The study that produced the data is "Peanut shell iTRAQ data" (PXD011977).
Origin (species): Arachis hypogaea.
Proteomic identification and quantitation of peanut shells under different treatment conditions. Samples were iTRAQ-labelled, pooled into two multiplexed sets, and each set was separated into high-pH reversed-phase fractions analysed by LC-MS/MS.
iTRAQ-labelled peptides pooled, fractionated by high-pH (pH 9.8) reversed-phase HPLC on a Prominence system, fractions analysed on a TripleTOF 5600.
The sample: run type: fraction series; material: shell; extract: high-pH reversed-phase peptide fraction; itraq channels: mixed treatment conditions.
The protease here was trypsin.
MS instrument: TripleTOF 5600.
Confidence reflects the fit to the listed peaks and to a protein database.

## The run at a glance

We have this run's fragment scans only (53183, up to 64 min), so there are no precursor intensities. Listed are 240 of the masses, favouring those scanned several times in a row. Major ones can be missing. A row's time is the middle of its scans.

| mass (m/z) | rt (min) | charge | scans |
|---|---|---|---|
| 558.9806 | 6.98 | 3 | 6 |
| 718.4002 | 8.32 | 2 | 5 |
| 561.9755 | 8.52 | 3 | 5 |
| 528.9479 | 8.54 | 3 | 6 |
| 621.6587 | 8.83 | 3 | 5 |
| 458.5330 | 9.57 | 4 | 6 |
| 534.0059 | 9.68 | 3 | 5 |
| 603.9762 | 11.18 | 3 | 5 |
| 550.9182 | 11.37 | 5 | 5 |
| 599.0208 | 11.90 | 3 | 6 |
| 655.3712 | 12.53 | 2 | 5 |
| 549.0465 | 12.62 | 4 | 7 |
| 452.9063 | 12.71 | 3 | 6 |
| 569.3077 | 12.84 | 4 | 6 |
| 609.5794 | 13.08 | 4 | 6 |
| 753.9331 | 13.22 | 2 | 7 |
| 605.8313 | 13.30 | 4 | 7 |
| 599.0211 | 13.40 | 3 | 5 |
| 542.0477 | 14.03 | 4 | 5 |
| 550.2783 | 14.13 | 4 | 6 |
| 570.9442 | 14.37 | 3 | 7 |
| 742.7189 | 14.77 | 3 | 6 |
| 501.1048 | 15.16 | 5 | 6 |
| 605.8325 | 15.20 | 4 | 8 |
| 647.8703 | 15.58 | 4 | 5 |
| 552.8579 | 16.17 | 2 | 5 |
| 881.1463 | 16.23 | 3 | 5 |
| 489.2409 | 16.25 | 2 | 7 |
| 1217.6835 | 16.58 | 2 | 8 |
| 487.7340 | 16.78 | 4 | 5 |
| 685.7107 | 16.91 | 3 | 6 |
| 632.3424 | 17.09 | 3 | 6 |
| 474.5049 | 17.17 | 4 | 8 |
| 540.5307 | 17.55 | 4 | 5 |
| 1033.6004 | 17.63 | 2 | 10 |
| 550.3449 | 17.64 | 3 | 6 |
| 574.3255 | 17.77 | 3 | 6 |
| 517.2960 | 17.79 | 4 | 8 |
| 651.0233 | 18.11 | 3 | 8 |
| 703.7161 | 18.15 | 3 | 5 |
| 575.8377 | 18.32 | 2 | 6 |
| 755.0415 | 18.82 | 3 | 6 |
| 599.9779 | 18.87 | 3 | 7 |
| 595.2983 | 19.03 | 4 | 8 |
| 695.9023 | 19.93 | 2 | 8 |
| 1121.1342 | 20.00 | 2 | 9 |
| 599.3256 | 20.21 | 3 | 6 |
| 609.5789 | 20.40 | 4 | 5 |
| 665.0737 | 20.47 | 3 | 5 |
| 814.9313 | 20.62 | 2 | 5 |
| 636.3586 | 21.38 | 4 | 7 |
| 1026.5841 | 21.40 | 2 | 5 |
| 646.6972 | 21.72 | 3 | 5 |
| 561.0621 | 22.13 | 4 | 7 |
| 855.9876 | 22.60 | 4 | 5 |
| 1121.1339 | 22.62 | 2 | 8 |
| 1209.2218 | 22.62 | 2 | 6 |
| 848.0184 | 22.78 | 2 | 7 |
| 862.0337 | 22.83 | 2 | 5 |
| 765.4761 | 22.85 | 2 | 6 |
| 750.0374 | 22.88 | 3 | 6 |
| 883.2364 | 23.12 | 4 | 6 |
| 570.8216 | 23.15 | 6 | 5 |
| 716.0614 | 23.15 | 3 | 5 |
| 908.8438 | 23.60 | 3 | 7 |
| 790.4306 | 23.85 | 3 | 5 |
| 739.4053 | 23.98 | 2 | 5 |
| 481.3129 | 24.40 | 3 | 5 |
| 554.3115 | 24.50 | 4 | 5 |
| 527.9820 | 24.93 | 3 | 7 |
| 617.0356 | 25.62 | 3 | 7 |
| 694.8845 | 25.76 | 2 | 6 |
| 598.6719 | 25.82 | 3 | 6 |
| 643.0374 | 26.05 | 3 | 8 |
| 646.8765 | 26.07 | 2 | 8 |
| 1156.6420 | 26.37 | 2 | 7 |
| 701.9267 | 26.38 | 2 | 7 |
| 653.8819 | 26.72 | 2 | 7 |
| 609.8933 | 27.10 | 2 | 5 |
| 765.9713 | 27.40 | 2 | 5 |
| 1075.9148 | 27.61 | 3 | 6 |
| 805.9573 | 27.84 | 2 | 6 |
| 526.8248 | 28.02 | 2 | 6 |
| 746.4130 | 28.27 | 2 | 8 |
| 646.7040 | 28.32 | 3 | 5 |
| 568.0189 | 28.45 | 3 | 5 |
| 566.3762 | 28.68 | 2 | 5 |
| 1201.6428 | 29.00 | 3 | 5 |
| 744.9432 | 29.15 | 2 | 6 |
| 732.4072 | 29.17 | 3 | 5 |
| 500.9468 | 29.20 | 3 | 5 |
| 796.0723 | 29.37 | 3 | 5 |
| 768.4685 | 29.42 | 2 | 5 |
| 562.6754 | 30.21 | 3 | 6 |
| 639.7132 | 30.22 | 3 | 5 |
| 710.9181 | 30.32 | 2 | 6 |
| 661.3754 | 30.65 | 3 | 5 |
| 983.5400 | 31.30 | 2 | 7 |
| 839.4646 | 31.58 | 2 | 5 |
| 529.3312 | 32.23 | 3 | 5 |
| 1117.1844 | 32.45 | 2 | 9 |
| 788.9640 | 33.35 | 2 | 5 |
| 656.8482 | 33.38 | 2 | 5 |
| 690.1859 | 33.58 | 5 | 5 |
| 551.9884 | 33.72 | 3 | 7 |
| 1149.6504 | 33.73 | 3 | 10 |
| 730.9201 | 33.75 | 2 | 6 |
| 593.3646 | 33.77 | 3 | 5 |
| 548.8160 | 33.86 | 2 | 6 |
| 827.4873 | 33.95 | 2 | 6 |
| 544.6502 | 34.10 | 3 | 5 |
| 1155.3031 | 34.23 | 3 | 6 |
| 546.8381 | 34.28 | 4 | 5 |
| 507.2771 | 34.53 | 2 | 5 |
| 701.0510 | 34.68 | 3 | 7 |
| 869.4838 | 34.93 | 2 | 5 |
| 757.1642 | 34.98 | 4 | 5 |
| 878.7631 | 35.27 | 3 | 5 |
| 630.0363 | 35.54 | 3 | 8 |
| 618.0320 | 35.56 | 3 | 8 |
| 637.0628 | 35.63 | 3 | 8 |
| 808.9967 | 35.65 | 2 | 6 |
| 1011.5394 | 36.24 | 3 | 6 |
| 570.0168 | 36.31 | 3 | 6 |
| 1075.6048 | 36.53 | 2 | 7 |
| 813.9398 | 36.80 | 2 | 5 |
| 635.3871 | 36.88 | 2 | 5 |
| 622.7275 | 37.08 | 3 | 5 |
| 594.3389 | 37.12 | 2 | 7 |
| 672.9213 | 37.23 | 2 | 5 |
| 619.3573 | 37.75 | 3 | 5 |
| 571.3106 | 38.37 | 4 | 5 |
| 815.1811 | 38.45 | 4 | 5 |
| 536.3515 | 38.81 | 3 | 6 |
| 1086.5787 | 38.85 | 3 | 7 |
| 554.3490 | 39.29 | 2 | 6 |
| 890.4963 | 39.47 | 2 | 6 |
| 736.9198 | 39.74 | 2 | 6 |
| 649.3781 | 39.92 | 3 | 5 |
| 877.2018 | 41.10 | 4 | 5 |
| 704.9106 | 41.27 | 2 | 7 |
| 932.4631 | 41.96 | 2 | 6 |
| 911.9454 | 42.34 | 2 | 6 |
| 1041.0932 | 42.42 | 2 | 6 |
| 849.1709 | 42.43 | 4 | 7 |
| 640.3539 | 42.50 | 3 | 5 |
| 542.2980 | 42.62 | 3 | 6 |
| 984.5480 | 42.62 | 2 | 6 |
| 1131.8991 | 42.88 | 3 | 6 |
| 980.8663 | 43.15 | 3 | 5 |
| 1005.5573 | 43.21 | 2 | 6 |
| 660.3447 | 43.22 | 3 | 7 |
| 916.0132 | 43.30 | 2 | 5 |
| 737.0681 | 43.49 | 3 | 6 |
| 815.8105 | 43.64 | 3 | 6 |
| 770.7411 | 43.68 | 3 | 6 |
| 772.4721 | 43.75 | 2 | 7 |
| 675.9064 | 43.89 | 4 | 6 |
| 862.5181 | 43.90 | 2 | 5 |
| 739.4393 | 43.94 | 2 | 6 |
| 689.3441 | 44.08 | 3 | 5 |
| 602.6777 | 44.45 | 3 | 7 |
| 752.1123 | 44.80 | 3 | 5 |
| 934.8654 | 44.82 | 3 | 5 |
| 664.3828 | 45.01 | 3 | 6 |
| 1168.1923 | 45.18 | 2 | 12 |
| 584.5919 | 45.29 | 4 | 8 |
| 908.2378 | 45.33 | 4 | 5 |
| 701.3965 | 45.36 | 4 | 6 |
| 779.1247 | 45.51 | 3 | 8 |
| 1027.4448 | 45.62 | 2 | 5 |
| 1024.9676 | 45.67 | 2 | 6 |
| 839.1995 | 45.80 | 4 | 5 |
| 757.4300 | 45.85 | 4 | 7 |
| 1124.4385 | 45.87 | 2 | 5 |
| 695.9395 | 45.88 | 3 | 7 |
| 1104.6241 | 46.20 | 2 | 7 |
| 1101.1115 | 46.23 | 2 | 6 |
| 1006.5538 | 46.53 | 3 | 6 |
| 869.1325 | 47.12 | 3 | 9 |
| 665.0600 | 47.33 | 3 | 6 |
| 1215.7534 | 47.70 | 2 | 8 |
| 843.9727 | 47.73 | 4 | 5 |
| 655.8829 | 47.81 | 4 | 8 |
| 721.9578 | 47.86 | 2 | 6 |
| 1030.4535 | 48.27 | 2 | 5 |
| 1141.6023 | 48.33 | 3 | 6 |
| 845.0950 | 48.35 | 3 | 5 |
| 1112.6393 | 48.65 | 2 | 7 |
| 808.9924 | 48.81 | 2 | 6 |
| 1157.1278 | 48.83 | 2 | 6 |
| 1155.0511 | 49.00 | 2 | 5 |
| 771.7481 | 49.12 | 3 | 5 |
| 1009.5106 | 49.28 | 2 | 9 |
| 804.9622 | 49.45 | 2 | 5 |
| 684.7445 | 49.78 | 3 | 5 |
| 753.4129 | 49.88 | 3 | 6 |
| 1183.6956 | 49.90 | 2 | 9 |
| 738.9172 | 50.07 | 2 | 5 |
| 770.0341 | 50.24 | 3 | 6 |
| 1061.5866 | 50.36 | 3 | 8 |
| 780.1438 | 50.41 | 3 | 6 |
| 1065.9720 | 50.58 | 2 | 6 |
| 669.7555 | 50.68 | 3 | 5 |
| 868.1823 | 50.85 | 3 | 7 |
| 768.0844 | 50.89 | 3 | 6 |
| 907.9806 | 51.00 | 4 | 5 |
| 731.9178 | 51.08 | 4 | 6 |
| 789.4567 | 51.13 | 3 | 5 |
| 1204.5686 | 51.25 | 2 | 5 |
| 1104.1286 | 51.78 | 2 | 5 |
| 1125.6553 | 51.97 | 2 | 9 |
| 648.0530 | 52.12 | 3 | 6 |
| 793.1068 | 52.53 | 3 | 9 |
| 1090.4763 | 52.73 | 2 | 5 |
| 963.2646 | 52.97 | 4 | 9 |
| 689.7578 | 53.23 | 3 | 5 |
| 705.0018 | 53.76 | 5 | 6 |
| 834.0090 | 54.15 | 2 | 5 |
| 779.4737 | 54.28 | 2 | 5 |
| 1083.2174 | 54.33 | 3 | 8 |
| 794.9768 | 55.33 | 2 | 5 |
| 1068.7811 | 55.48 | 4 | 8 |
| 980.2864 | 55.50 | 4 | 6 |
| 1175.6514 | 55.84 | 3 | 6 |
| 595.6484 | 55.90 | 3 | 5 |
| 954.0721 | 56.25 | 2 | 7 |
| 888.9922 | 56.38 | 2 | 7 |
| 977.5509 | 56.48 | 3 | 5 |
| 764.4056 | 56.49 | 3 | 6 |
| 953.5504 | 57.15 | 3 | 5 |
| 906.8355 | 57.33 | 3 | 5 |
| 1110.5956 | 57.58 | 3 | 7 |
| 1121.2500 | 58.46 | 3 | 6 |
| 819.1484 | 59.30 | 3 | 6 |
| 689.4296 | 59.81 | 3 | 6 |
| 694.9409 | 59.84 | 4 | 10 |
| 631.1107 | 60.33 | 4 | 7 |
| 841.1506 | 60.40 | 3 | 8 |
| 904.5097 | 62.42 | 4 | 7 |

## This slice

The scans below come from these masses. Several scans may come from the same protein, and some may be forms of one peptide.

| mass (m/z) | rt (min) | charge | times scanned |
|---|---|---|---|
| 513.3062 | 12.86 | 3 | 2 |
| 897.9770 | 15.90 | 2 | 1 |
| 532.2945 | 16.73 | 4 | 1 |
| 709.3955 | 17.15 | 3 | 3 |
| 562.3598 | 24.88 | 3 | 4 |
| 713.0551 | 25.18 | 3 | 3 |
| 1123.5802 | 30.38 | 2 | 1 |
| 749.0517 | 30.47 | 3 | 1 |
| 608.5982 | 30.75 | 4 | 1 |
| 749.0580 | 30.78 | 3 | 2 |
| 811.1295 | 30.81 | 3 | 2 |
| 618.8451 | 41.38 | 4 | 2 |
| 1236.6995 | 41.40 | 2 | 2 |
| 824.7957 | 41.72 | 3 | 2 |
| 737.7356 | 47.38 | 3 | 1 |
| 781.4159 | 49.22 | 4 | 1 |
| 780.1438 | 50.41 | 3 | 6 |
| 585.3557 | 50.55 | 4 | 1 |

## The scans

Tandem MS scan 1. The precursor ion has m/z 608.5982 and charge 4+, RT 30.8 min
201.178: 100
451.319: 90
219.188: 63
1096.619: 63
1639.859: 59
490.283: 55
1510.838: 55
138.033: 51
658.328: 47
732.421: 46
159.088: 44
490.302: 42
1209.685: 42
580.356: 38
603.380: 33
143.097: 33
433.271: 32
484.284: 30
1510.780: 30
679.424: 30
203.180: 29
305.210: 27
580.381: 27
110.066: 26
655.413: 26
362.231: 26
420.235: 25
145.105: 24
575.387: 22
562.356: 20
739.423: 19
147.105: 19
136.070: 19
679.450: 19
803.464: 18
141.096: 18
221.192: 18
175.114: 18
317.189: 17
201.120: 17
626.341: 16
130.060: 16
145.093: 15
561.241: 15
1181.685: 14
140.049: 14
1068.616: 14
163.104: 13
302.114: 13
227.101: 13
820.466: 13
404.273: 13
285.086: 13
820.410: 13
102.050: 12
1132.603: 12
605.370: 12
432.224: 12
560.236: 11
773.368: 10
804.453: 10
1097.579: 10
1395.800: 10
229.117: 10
Proposed peptide: (itraq8)-DK(itraq8)DEIWDEIVEK(itraq8)
Chance of being right: 99%
From: PRISE-like Rossmann-fold domain-containing protein (Ahy_B01g055570, A0A445AWK5)
Fragment assignments:
Imm-W	159.088
cleaved tag	305.210
b1	420.235
y1	451.319
b3^2+	484.284
y2-H2O	562.356
y2	580.356
y3	679.424
b8^2+	820.410
b4	1096.619
a5	1181.685
b5	1209.685
b6	1395.800
b7	1510.780
b8	1639.859

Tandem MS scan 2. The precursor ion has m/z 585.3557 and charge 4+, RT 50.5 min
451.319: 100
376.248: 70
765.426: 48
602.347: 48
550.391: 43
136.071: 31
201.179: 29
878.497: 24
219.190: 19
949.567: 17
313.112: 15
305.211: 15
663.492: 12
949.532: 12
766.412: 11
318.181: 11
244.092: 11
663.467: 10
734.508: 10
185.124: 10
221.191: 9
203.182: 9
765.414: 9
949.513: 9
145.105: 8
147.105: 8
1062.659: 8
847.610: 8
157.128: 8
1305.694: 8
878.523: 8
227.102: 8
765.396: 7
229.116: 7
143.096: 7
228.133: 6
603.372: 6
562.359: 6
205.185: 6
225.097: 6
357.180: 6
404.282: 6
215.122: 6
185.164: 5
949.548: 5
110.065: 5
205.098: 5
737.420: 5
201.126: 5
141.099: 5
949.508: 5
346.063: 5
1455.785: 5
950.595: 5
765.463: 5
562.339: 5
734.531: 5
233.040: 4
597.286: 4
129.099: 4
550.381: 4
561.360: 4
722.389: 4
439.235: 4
Proposed peptide: (itraq8)-APEYLALNESVIALVK(itraq8)
Chance of being right: 99%
From: DJ-1/PfpI domain-containing protein (Ahy_A03g011231, A0A445DQ50)
Fragment assignments:
int. PE	227.102
int. LN	228.133
int. NE	244.092
cleaved tag	305.211
int. LNE	357.180
b1	376.248
y1	451.319
y2	550.391
b3	602.347
y3	663.467
y4	734.508
a4	737.420
b4	765.414
b5	878.497
b6	949.532
b9	1305.694

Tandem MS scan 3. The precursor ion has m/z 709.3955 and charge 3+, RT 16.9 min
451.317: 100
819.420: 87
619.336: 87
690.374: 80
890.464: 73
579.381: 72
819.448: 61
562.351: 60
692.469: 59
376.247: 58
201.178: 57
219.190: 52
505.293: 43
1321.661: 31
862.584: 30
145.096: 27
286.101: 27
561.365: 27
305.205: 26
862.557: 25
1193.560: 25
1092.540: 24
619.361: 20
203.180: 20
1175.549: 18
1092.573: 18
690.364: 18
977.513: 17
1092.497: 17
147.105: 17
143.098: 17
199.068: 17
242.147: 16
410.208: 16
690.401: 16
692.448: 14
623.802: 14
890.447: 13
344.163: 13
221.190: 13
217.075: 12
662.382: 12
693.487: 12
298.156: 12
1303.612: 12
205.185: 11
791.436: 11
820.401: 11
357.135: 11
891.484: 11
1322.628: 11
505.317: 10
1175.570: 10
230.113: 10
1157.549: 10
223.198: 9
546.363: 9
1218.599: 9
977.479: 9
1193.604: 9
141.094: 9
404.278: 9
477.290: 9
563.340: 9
Proposed peptide: (itraq8)-AENAEASDTAGLLQK(itraq8)
Chance of being right: 99%
From: RanBD1 domain-containing protein (Ahy_B05g073779, A0A444YWY8)
Fragment assignments:
int. TAG	230.113
b1	376.247
y1	451.317
a2	477.290
b2	505.293
y2-H2O	561.365
y2-NH3	562.351
y2	579.381
b3	619.336
a4	662.382
b4	690.374
y3	692.469
b5	819.420
y5	862.557
b6	890.447
b7	977.479
b8	1092.497
b9-H2O	1175.549
b9	1193.560
b11-H2O	1303.612

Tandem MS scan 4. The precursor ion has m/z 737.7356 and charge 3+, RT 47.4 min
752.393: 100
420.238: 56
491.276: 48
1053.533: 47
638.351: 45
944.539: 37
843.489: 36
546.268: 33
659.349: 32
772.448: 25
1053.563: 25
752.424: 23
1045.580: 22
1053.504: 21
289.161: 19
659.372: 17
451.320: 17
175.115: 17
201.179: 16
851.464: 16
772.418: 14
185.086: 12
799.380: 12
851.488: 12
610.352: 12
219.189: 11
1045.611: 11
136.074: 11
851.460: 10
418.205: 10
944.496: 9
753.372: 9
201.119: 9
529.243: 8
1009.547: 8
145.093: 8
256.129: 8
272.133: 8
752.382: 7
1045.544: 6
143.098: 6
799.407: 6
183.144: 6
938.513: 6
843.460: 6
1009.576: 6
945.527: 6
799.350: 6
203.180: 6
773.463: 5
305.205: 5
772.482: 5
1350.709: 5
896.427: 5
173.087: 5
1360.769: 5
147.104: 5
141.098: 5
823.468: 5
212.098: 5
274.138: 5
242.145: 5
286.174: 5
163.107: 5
Proposed peptide: (itraq8)-DAFNVSDLTTALIQENR
Chance of being right: 99%
From: Nucleosome assembly protein (Ahy_A01g001634, A0A445EPA3)
Fragment assignments:
int. TTA-H2O	256.129
y2-NH3	272.133
int. TTA	274.138
int. TAL	286.174
y2	289.161
y3	418.205
b1	420.238
b2	491.276
y4-NH3	529.243
y4	546.268
a3	610.352
b3	638.351
y5	659.349
b4	752.393
y6	772.418
a5	823.468
y7	843.460
b5	851.460
y9	1045.580
b7	1053.504
b10-H2O	1350.709

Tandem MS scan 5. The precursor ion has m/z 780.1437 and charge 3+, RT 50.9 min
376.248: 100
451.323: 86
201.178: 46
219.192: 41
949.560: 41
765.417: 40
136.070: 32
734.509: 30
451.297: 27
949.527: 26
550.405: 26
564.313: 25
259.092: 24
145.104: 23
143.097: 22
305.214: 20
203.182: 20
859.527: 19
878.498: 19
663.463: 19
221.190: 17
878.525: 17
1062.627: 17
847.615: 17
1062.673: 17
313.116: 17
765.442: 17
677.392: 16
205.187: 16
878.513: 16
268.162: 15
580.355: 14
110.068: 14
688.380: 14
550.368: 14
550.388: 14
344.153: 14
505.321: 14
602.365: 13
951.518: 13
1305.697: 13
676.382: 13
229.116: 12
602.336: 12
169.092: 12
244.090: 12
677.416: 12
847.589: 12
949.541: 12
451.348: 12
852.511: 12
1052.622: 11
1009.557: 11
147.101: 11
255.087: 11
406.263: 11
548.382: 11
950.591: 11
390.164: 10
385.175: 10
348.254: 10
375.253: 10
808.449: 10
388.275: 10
The same neutral mass as scan 2, in a different charge state and at about the same time. The peaks in common include that scan's b4, b5, b6, b9, y1, y2, y3 and y4.
Proposed peptide: (itraq8)-APEYLALNESVIALVK(itraq8)
Chance of being right: 99%
From: DJ-1/PfpI domain-containing protein (Ahy_A03g011231, A0A445DQ50)
Fragment assignments:
cleaved tag	305.214
a1	348.254
b1	376.248
int. PEY	390.164
y1	451.323
y2	550.388
b3	602.336
y3	663.463
y4	734.509
b4	765.417
y5	847.589
b5	878.498
b6	949.527
b7	1062.627
b9	1305.697

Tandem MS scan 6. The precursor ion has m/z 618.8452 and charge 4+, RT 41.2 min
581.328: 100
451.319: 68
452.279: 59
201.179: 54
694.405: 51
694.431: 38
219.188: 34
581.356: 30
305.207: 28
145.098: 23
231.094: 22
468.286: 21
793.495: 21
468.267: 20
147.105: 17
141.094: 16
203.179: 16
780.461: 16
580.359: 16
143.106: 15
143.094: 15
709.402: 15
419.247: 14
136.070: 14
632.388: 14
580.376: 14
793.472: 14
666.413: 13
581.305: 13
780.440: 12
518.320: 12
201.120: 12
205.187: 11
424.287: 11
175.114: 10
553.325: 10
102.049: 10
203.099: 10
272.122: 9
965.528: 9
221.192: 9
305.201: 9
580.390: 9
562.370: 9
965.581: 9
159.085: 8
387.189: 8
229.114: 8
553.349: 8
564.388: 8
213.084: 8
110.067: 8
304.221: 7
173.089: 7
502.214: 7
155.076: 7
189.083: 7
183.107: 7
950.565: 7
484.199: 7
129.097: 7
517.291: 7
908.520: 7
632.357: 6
Proposed peptide: (itraq8)-FEIVN(deam)GVTEVEGIAEEK(itraq8)
Chance of being right: 95%
From: Nucleosome assembly protein (Ahy_A01g001634, A0A445EPA3)
Fragment assignments:
int. VN(deam)G	272.122
int. GVTE	387.189
a1	424.287
y1	451.319
b1	452.279
a2	553.325
y2	580.359
b2	581.328
a3	666.413
b3	694.405
y3	709.402
y4	780.440
b4	793.472
b5	908.520
y6	950.565
b6	965.528

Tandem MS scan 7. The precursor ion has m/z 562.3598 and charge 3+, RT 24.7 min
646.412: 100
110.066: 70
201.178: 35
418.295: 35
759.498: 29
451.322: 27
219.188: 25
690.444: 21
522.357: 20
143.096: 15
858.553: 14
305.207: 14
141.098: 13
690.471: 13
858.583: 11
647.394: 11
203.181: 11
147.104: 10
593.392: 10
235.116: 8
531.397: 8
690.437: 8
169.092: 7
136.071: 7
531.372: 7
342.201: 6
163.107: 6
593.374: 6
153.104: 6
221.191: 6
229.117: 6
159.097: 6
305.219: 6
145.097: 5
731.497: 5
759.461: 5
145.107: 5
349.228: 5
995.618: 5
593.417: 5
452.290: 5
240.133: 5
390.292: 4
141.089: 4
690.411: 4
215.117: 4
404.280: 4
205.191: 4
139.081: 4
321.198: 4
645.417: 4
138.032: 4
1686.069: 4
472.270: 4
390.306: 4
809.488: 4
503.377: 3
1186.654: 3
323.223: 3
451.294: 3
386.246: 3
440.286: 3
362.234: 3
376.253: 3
Proposed peptide: (itraq8)-LLDIVHPAAK(itraq8)
Chance of being right: 99%
From: 3-hydroxy-3-methylglutaryl coenzyme A reductase (Ahy_A07g031576, A0A445C4E1)
Fragment assignments:
int. PAA	240.133
int. LDI	342.201
a1	390.306
b1	418.295
y1	451.322
a2	503.377
y2	522.357
b2	531.372
y3	593.392
b3	646.412
y4	690.444
a4	731.497
b4	759.498
b5	858.553
b6	995.618

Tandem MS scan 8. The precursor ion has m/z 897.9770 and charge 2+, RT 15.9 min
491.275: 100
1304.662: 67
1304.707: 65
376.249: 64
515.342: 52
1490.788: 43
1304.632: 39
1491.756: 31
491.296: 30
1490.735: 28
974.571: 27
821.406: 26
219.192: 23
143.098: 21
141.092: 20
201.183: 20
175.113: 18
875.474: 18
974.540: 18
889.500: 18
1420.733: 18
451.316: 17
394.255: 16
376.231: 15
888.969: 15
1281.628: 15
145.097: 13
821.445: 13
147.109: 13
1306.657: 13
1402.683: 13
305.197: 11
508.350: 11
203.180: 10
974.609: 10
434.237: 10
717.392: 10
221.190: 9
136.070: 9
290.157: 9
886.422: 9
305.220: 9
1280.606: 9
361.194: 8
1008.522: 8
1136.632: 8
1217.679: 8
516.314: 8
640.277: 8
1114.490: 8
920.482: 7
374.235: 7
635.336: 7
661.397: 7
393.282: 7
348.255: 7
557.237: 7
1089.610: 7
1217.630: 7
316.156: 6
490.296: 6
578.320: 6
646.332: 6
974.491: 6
Proposed peptide: (itraq8)-AN(deam)SGADVSASDLINR
Chance of being right: 99%
From: Arf-GAP domain-containing protein (Ahy_A01g004093, A0A445EVC7)
Fragment assignments:
int. SDL	316.156
a1	348.255
b1	376.249
b2	491.275
y4	515.342
b3	578.320
b4	635.336
y6	717.392
b6	821.406
y8	875.474
p-H2O^2+	888.969
b7	920.482
y9	974.540
y12	1217.630
b11	1280.606
y13	1304.632
y14-NH3	1402.683

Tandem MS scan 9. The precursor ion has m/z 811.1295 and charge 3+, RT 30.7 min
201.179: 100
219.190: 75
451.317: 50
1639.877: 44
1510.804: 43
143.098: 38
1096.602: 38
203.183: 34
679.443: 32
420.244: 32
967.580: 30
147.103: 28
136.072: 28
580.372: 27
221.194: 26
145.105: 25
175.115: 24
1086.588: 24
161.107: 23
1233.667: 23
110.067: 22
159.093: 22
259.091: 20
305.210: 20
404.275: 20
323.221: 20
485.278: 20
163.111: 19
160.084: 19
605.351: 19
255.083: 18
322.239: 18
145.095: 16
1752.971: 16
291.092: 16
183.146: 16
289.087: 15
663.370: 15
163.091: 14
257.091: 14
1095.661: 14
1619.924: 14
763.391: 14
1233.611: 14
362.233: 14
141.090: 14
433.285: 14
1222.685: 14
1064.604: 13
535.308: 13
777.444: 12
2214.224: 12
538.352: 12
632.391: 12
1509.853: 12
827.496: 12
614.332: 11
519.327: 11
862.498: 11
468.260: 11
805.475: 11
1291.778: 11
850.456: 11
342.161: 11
The same neutral mass as scan 1, in a different charge state and at about the same time. Recurring here: that scan's b1, b4, b7, b8 and y1.
Proposed peptide: (itraq8)-DK(itraq8)DEIWDEIVEK(itraq8)
Chance of being right: 99%
From: PRISE-like Rossmann-fold domain-containing protein (Ahy_B01g055570, A0A445AWK5)
Fragment assignments:
Imm-W	159.093
b1	420.244
y1	451.317
y2	580.372
b5^2+	605.351
y3	679.443
b3	967.580
b4	1096.602
y7	1222.685
b7	1510.804
b8	1639.877
b9	1752.971

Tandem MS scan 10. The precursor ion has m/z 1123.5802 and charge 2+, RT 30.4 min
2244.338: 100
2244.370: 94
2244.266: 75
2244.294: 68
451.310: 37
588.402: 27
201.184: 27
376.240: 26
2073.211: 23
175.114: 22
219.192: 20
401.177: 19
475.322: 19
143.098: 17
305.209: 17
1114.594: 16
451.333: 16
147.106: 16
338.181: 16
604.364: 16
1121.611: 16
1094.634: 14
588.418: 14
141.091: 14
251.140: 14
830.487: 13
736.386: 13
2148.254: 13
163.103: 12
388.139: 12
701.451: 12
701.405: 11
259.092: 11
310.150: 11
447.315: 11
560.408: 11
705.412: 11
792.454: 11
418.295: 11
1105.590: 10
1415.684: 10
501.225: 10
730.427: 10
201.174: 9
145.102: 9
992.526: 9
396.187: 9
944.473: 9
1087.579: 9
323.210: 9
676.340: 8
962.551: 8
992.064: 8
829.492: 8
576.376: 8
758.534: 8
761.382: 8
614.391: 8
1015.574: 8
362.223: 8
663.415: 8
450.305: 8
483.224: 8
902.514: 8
Proposed peptide: (itraq8)-AVETSAEEYMESYK(itraq8) at M+1
Chance of being right: 90%
From: GPN-loop GTPase (Ahy_B10g101013, A0A444WYD6)
Fragment assignments:
a2	447.315
y1	451.310
b2	475.322
a3	576.376
b3	604.364
y2	614.391
y3	701.405
b4	705.412
b5	792.454
y5-NH3	944.473
b7	992.526
b10	1415.684

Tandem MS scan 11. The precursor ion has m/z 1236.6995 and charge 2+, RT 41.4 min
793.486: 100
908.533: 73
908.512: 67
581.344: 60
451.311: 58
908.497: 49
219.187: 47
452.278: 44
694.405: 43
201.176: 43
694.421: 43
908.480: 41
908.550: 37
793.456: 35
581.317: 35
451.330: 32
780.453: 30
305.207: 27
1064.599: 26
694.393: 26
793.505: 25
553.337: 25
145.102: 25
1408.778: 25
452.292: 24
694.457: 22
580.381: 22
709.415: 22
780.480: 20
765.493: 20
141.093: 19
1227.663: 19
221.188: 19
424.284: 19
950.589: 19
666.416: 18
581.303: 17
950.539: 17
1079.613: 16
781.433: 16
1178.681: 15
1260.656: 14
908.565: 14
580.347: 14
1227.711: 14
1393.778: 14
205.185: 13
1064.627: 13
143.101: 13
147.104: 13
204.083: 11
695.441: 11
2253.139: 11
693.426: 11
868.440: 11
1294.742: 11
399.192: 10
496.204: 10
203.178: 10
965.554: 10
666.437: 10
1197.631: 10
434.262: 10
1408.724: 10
The same neutral mass as scan 6, in a different charge state and at about the same time. Shared peaks include scan 6's b1, b2, b3, b4, y1, y3 and y4.
Proposed peptide: (itraq8)-FEIVN(deam)GVTEVEGIAEEK(itraq8)
Chance of being right: 99%
From: Nucleosome assembly protein (Ahy_A01g001634, A0A445EPA3)
Fragment assignments:
a1	424.284
y1	451.311
b1	452.278
a2	553.337
b2	581.317
a3	666.416
b3	694.405
y3	709.415
y4	780.453
b4	793.486
b5	908.497
y6	950.539
b7	1064.599
p-H2O^2+	1227.663
b10	1393.778
y10	1408.724

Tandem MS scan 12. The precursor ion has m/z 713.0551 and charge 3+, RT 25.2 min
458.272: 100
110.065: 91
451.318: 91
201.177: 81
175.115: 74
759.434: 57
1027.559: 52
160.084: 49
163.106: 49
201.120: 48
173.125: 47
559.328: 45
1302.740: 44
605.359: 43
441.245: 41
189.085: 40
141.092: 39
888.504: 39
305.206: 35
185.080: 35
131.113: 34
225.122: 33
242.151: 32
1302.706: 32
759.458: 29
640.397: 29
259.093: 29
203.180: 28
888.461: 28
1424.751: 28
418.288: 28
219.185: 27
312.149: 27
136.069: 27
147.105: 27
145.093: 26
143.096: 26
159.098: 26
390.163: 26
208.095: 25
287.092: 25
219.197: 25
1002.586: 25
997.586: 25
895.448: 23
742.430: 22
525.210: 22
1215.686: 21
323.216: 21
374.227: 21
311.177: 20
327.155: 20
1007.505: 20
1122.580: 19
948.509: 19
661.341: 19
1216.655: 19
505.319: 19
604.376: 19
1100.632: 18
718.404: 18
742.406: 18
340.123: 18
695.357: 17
Proposed peptide: IQSLAGQHSDVLESLTPSVR
Chance of being right: 90%
From: Nucleosome assembly protein (Ahy_A01g001634, A0A445EPA3)
Fragment assignments:
b2-NH3	225.122
b2	242.151
b3-H2O	311.177
y4-NH3	441.245
y4	458.272
y5	559.328
y7-NH3	742.406
y7	759.434
y8	888.461
y18^2+	948.509
y10	1100.632
y12	1302.706

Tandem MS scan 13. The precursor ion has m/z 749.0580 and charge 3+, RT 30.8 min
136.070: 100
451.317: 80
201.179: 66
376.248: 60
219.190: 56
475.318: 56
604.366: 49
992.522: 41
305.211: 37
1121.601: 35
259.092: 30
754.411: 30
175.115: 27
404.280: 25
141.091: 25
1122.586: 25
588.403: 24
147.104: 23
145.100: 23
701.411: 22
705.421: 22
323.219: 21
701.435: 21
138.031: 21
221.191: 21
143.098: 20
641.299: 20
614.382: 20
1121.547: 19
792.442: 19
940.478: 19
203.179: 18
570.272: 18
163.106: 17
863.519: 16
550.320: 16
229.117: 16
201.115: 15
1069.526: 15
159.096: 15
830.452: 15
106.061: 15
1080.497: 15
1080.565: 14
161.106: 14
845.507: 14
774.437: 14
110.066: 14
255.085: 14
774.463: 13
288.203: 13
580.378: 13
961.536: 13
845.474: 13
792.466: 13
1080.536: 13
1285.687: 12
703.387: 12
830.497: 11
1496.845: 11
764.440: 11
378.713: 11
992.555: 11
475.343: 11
Proposed peptide: (itraq8)-AVETSAEEYMESYK(itraq8)
Chance of being right: 99%
From: GPN-loop GTPase (Ahy_B10g101013, A0A444WYD6)
Fragment assignments:
cleaved tag	305.211
b1	376.248
y1	451.317
b2	475.318
b3	604.366
y2	614.382
y3	701.411
b4	705.421
b5-H2O	774.437
b5	792.442
y4	830.452
b6-H2O	845.474
b7	992.522
b8	1121.547

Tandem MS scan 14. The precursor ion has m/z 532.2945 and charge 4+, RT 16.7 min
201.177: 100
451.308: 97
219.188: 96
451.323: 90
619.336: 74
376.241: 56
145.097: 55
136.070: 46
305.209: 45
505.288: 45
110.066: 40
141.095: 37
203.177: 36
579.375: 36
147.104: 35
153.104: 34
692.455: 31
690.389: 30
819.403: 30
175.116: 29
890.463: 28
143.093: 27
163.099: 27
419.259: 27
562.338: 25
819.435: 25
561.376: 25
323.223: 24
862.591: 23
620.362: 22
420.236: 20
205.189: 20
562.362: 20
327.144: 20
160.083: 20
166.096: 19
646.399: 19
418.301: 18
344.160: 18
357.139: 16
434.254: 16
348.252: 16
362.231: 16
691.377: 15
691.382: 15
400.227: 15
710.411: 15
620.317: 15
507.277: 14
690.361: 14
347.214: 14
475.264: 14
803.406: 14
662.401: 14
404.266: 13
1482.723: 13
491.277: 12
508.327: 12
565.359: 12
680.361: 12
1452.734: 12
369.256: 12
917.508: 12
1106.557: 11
The same neutral mass as scan 3, at another charge and at about the same time. Shared peaks include scan 3's b2, b3, b4, b5, b6, y1, y2 and y3.
Proposed peptide: (itraq8)-AENAEASDTAGLLQK(itraq8)
Chance of being right: 99%
From: RanBD1 domain-containing protein (Ahy_B05g073779, A0A444YWY8)
Fragment assignments:
cleaved tag	305.209
a1	348.252
b1	376.241
y1	451.323
b2	505.288
y2-NH3	562.338
y2	579.375
b3	619.336
b4	690.361
y3	692.455
b5	819.403
b6	890.463

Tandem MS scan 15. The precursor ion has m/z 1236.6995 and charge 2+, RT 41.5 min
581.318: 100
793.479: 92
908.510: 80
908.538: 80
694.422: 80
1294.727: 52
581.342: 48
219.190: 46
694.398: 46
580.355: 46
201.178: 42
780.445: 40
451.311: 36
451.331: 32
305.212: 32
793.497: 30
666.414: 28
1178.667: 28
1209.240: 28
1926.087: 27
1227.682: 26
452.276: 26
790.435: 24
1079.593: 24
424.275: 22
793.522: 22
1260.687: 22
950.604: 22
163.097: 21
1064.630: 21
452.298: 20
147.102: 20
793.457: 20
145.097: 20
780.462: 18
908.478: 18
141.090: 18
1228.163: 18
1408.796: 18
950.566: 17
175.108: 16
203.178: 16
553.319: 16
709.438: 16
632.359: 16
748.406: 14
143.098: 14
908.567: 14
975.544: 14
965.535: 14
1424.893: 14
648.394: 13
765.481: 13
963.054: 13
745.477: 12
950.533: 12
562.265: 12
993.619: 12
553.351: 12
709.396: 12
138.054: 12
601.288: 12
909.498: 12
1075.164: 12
The same precursor as scan 11 and at about the same time. Recurring here: scan 11's b1, b2, b3, b4, b5, y1, y4 and y6.
Proposed peptide: (itraq8)-FEIVN(deam)GVTEVEGIAEEK(itraq8)
Chance of being right: 75%
Other possibilities: (itraq8)-FEIVNGVTEVEGIAEEK(itraq8) at M+1 - 15%
The extra dalton could be deamidation or an isotope peak.
From: Nucleosome assembly protein (Ahy_A01g001634, A0A445EPA3)
Fragment assignments (top candidate):
a1	424.275
y1	451.311
b1	452.276
a2	553.319
y2	580.355
b2	581.318
a3	666.414
b3	694.398
y3	709.396
y4	780.445
b4	793.479
b5	908.510
y6	950.533
b6	965.535
y7	1079.593
y8	1178.667
p-H2O^2+	1227.682
p-NH3^2+	1228.163

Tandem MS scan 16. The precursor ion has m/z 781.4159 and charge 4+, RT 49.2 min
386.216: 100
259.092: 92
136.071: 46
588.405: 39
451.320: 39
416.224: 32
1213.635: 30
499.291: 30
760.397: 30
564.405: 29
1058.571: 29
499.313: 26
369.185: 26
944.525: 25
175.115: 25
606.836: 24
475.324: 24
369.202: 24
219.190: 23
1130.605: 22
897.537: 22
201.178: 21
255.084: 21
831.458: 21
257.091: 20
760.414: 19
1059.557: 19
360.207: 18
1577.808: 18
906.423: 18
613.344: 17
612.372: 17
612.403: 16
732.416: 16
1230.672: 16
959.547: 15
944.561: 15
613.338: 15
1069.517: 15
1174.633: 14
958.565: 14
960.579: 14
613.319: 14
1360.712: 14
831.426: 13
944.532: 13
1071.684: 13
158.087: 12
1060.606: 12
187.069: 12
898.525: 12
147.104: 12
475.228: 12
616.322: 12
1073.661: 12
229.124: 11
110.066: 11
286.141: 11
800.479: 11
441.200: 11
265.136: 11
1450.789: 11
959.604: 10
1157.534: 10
Proposed peptide: (itraq8)-GHNFALN(deam)ATFAEIDAANYDGLLLPGGR
Chance of being right: 65%
Other possibilities: (itraq8)-GHNFALNATFAEIDAANYDGLLLPGGR at M+1 - 20%
The extra dalton could be deamidation or an isotope peak.
From: DJ-1/PfpI domain-containing protein (Ahy_A03g011231, A0A445DQ50)
Fragment assignments (top candidate):
int. DGL	286.141
y4-NH3	369.185
y4	386.216
b5^2+	416.224
b2	499.291
y6	612.372
b3	613.338
b9^2+	616.322
b4	760.397
b5	831.426
b6	944.525
b7	1059.557
b8	1130.605
y11	1174.633
b9-H2O	1213.635
b10-H2O	1360.712

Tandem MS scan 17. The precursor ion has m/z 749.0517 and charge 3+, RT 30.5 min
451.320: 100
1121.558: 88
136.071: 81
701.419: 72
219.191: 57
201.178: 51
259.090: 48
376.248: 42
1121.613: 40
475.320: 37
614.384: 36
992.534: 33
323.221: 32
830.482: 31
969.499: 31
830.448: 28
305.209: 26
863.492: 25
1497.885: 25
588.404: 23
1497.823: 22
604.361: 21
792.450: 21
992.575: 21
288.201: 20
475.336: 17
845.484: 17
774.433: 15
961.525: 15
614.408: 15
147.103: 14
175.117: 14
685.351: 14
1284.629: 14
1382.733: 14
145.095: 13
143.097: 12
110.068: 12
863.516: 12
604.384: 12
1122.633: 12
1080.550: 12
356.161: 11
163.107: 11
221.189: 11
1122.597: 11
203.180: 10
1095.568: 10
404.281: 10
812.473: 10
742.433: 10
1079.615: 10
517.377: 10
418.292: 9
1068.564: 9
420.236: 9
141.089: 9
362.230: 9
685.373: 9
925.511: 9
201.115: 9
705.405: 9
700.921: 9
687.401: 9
The same precursor as scan 13 and at about the same time. The peaks in common include that scan's b4, b5, b7, b8, y1, y2, y3 and y4.
Proposed peptide: (itraq8)-AVETSAEEYMESYK(itraq8)
Chance of being right: 99%
From: GPN-loop GTPase (Ahy_B10g101013, A0A444WYD6)
Fragment assignments:
b1	376.248
y1	451.320
b2	475.320
b3	604.361
y2	614.384
b4-H2O	687.401
y3	701.419
b4	705.405
b5-H2O	774.433
b5	792.450
y4	830.448
b6-H2O	845.484
b6	863.492
b7	992.534
b8	1121.558
b9	1284.629

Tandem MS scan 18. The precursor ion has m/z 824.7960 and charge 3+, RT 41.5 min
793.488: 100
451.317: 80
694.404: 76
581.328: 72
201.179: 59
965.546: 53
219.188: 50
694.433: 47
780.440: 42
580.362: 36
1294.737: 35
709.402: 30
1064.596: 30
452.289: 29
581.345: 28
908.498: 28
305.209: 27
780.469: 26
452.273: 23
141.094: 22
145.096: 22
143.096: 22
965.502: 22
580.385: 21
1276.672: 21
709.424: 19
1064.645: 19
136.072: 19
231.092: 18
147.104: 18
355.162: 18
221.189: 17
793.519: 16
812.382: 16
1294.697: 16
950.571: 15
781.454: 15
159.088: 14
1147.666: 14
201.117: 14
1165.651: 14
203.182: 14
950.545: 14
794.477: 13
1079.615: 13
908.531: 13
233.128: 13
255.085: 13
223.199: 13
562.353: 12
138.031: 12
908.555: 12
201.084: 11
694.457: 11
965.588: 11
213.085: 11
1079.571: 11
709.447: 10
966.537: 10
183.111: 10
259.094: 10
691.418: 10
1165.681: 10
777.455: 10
Same neutral mass as scan 6, in a different charge state and at about the same time. The peaks in common include that scan's b2, b3, b4, y1, y2, y3, y4 and y6.
Proposed peptide: (itraq8)-FEIVN(deam)GVTEVEGIAEEK(itraq8)
Chance of being right: 99%
From: Nucleosome assembly protein (Ahy_A01g001634, A0A445EPA3)
Fragment assignments:
y1	451.317
b1	452.289
y2-H2O	562.353
y2	580.362
b2	581.328
b3	694.404
y3	709.402
y4	780.440
b4	793.488
b5	908.498
y6	950.545
b7	1064.596
y7	1079.571
b8	1165.651
b9-H2O	1276.672
b9	1294.697

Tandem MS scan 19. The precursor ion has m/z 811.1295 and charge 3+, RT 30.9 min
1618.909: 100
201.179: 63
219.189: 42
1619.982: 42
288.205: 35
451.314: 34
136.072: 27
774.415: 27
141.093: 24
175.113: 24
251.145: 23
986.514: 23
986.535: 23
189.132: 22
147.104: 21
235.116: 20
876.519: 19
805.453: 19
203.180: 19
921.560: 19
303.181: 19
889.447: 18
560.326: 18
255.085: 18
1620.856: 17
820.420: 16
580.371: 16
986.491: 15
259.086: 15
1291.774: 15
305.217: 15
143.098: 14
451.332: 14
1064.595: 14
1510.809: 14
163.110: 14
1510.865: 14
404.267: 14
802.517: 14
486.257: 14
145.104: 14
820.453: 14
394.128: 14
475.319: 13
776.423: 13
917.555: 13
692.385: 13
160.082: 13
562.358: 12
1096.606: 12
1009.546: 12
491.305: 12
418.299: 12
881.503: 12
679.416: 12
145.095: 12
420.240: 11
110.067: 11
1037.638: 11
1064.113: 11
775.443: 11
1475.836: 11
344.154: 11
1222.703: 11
The same precursor as scan 9 and at about the same time. Shared peaks include scan 9's b1, b4, b7, y1 and y2.
Proposed peptide: (itraq8)-DK(itraq8)DEIWDEIVEK(itraq8)
Chance of being right: 90%
From: PRISE-like Rossmann-fold domain-containing protein (Ahy_B01g055570, A0A445AWK5)
Fragment assignments:
b1	420.240
y1	451.314
y2-H2O	562.358
y2	580.371
y3	679.416
p-NH3^3+	805.453
b8^2+	820.420
y5	921.560
b4	1096.606
b7	1510.809

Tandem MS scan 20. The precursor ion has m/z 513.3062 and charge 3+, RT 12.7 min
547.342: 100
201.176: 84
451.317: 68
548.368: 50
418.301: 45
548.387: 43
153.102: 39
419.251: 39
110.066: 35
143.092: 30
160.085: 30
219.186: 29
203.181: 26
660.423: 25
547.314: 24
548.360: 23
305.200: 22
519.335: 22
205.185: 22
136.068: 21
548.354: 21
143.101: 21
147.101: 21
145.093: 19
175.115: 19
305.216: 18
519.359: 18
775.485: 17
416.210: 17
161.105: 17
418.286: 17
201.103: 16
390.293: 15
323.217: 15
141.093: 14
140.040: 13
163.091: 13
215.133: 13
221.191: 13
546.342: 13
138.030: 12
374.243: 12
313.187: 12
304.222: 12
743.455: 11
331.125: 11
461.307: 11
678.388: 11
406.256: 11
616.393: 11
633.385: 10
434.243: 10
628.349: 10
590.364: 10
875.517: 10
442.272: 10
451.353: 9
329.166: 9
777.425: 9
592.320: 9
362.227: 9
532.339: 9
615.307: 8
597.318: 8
Proposed peptide: (itraq8)-IEITNDPK(itraq8)
Chance of being right: 99%
From: ornithine carbamoyltransferase (Ahy_B06g086135, A0A444YWV9)
Fragment assignments:
int. TND	331.125
b1	418.301
y1	451.317
a2	519.335
b2	547.342
y2	548.368
b3	660.423
b4-H2O	743.455
y4	777.425
b5	875.517

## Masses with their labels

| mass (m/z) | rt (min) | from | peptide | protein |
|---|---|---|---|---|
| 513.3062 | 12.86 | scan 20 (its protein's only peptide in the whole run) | (itraq8)-IEITNDPK(itraq8) | ornithine carbamoyltransferase (A0A444YWV9) (rests on one peptide) |
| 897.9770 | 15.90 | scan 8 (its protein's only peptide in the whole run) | (itraq8)-AN(deam)SGADVSASDLINR | Arf-GAP domain-containing protein (A0A445EVC7) (rests on one peptide) |
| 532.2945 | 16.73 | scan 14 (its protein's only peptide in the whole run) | (itraq8)-AENAEASDTAGLLQK(itraq8) | RanBD1 domain-containing protein (A0A444YWY8) (rests on one peptide) |
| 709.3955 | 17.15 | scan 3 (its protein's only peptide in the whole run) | (itraq8)-AENAEASDTAGLLQK(itraq8) | RanBD1 domain-containing protein (A0A444YWY8) (rests on one peptide) |
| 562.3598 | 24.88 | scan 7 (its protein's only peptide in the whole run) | (itraq8)-LLDIVHPAAK(itraq8) | 3-hydroxy-3-methylglutaryl coenzyme A reductase (A0A445C4E1) (rests on one peptide) |
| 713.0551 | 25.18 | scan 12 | IQSLAGQHSDVLESLTPSVR | Nucleosome assembly protein (A0A445EPA3) |
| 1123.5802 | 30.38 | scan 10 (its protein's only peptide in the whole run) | (itraq8)-AVETSAEEYMESYK(itraq8) at M+1 | GPN-loop GTPase (A0A444WYD6) (rests on one peptide) |
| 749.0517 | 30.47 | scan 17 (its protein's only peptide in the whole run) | (itraq8)-AVETSAEEYMESYK(itraq8) | GPN-loop GTPase (A0A444WYD6) (rests on one peptide) |
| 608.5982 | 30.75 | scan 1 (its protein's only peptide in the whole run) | (itraq8)-DK(itraq8)DEIWDEIVEK(itraq8) | PRISE-like Rossmann-fold domain-containing protein (A0A445AWK5) (rests on one peptide) |
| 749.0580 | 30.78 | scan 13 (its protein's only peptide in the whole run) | (itraq8)-AVETSAEEYMESYK(itraq8) | GPN-loop GTPase (A0A444WYD6) (rests on one peptide) |
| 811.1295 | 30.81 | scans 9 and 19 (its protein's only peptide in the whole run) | (itraq8)-DK(itraq8)DEIWDEIVEK(itraq8) | PRISE-like Rossmann-fold domain-containing protein (A0A445AWK5) (rests on one peptide) |
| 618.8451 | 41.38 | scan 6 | (itraq8)-FEIVN(deam)GVTEVEGIAEEK(itraq8) | Nucleosome assembly protein (A0A445EPA3) |
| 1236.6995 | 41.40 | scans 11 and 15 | (itraq8)-FEIVN(deam)GVTEVEGIAEEK(itraq8) | Nucleosome assembly protein (A0A445EPA3) |
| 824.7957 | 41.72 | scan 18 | (itraq8)-FEIVN(deam)GVTEVEGIAEEK(itraq8) | Nucleosome assembly protein (A0A445EPA3) |
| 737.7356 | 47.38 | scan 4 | (itraq8)-DAFNVSDLTTALIQENR | Nucleosome assembly protein (A0A445EPA3) |
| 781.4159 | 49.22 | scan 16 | (itraq8)-GHNFALN(deam)ATFAEIDAANYDGLLLPGGR (uncertain) | DJ-1/PfpI domain-containing protein (A0A445DQ50) |
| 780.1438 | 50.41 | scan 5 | (itraq8)-APEYLALNESVIALVK(itraq8) | DJ-1/PfpI domain-containing protein (A0A445DQ50) |
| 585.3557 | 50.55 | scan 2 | (itraq8)-APEYLALNESVIALVK(itraq8) | DJ-1/PfpI domain-containing protein (A0A445DQ50) |

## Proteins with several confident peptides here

- Scans 2, 5 and 16: 2 peptides of DJ-1/PfpI domain-containing protein (Ahy_A03g011231, A0A445DQ50). These scans cover residues 64-90 and 284-299 of its 387 residues.
- Scans 4, 6, 11, 12, 15 and 18: 3 peptides of Nucleosome assembly protein (Ahy_A01g001634, A0A445EPA3). These scans cover residues 6-22, 33-52 and 95-111 of its 357 residues.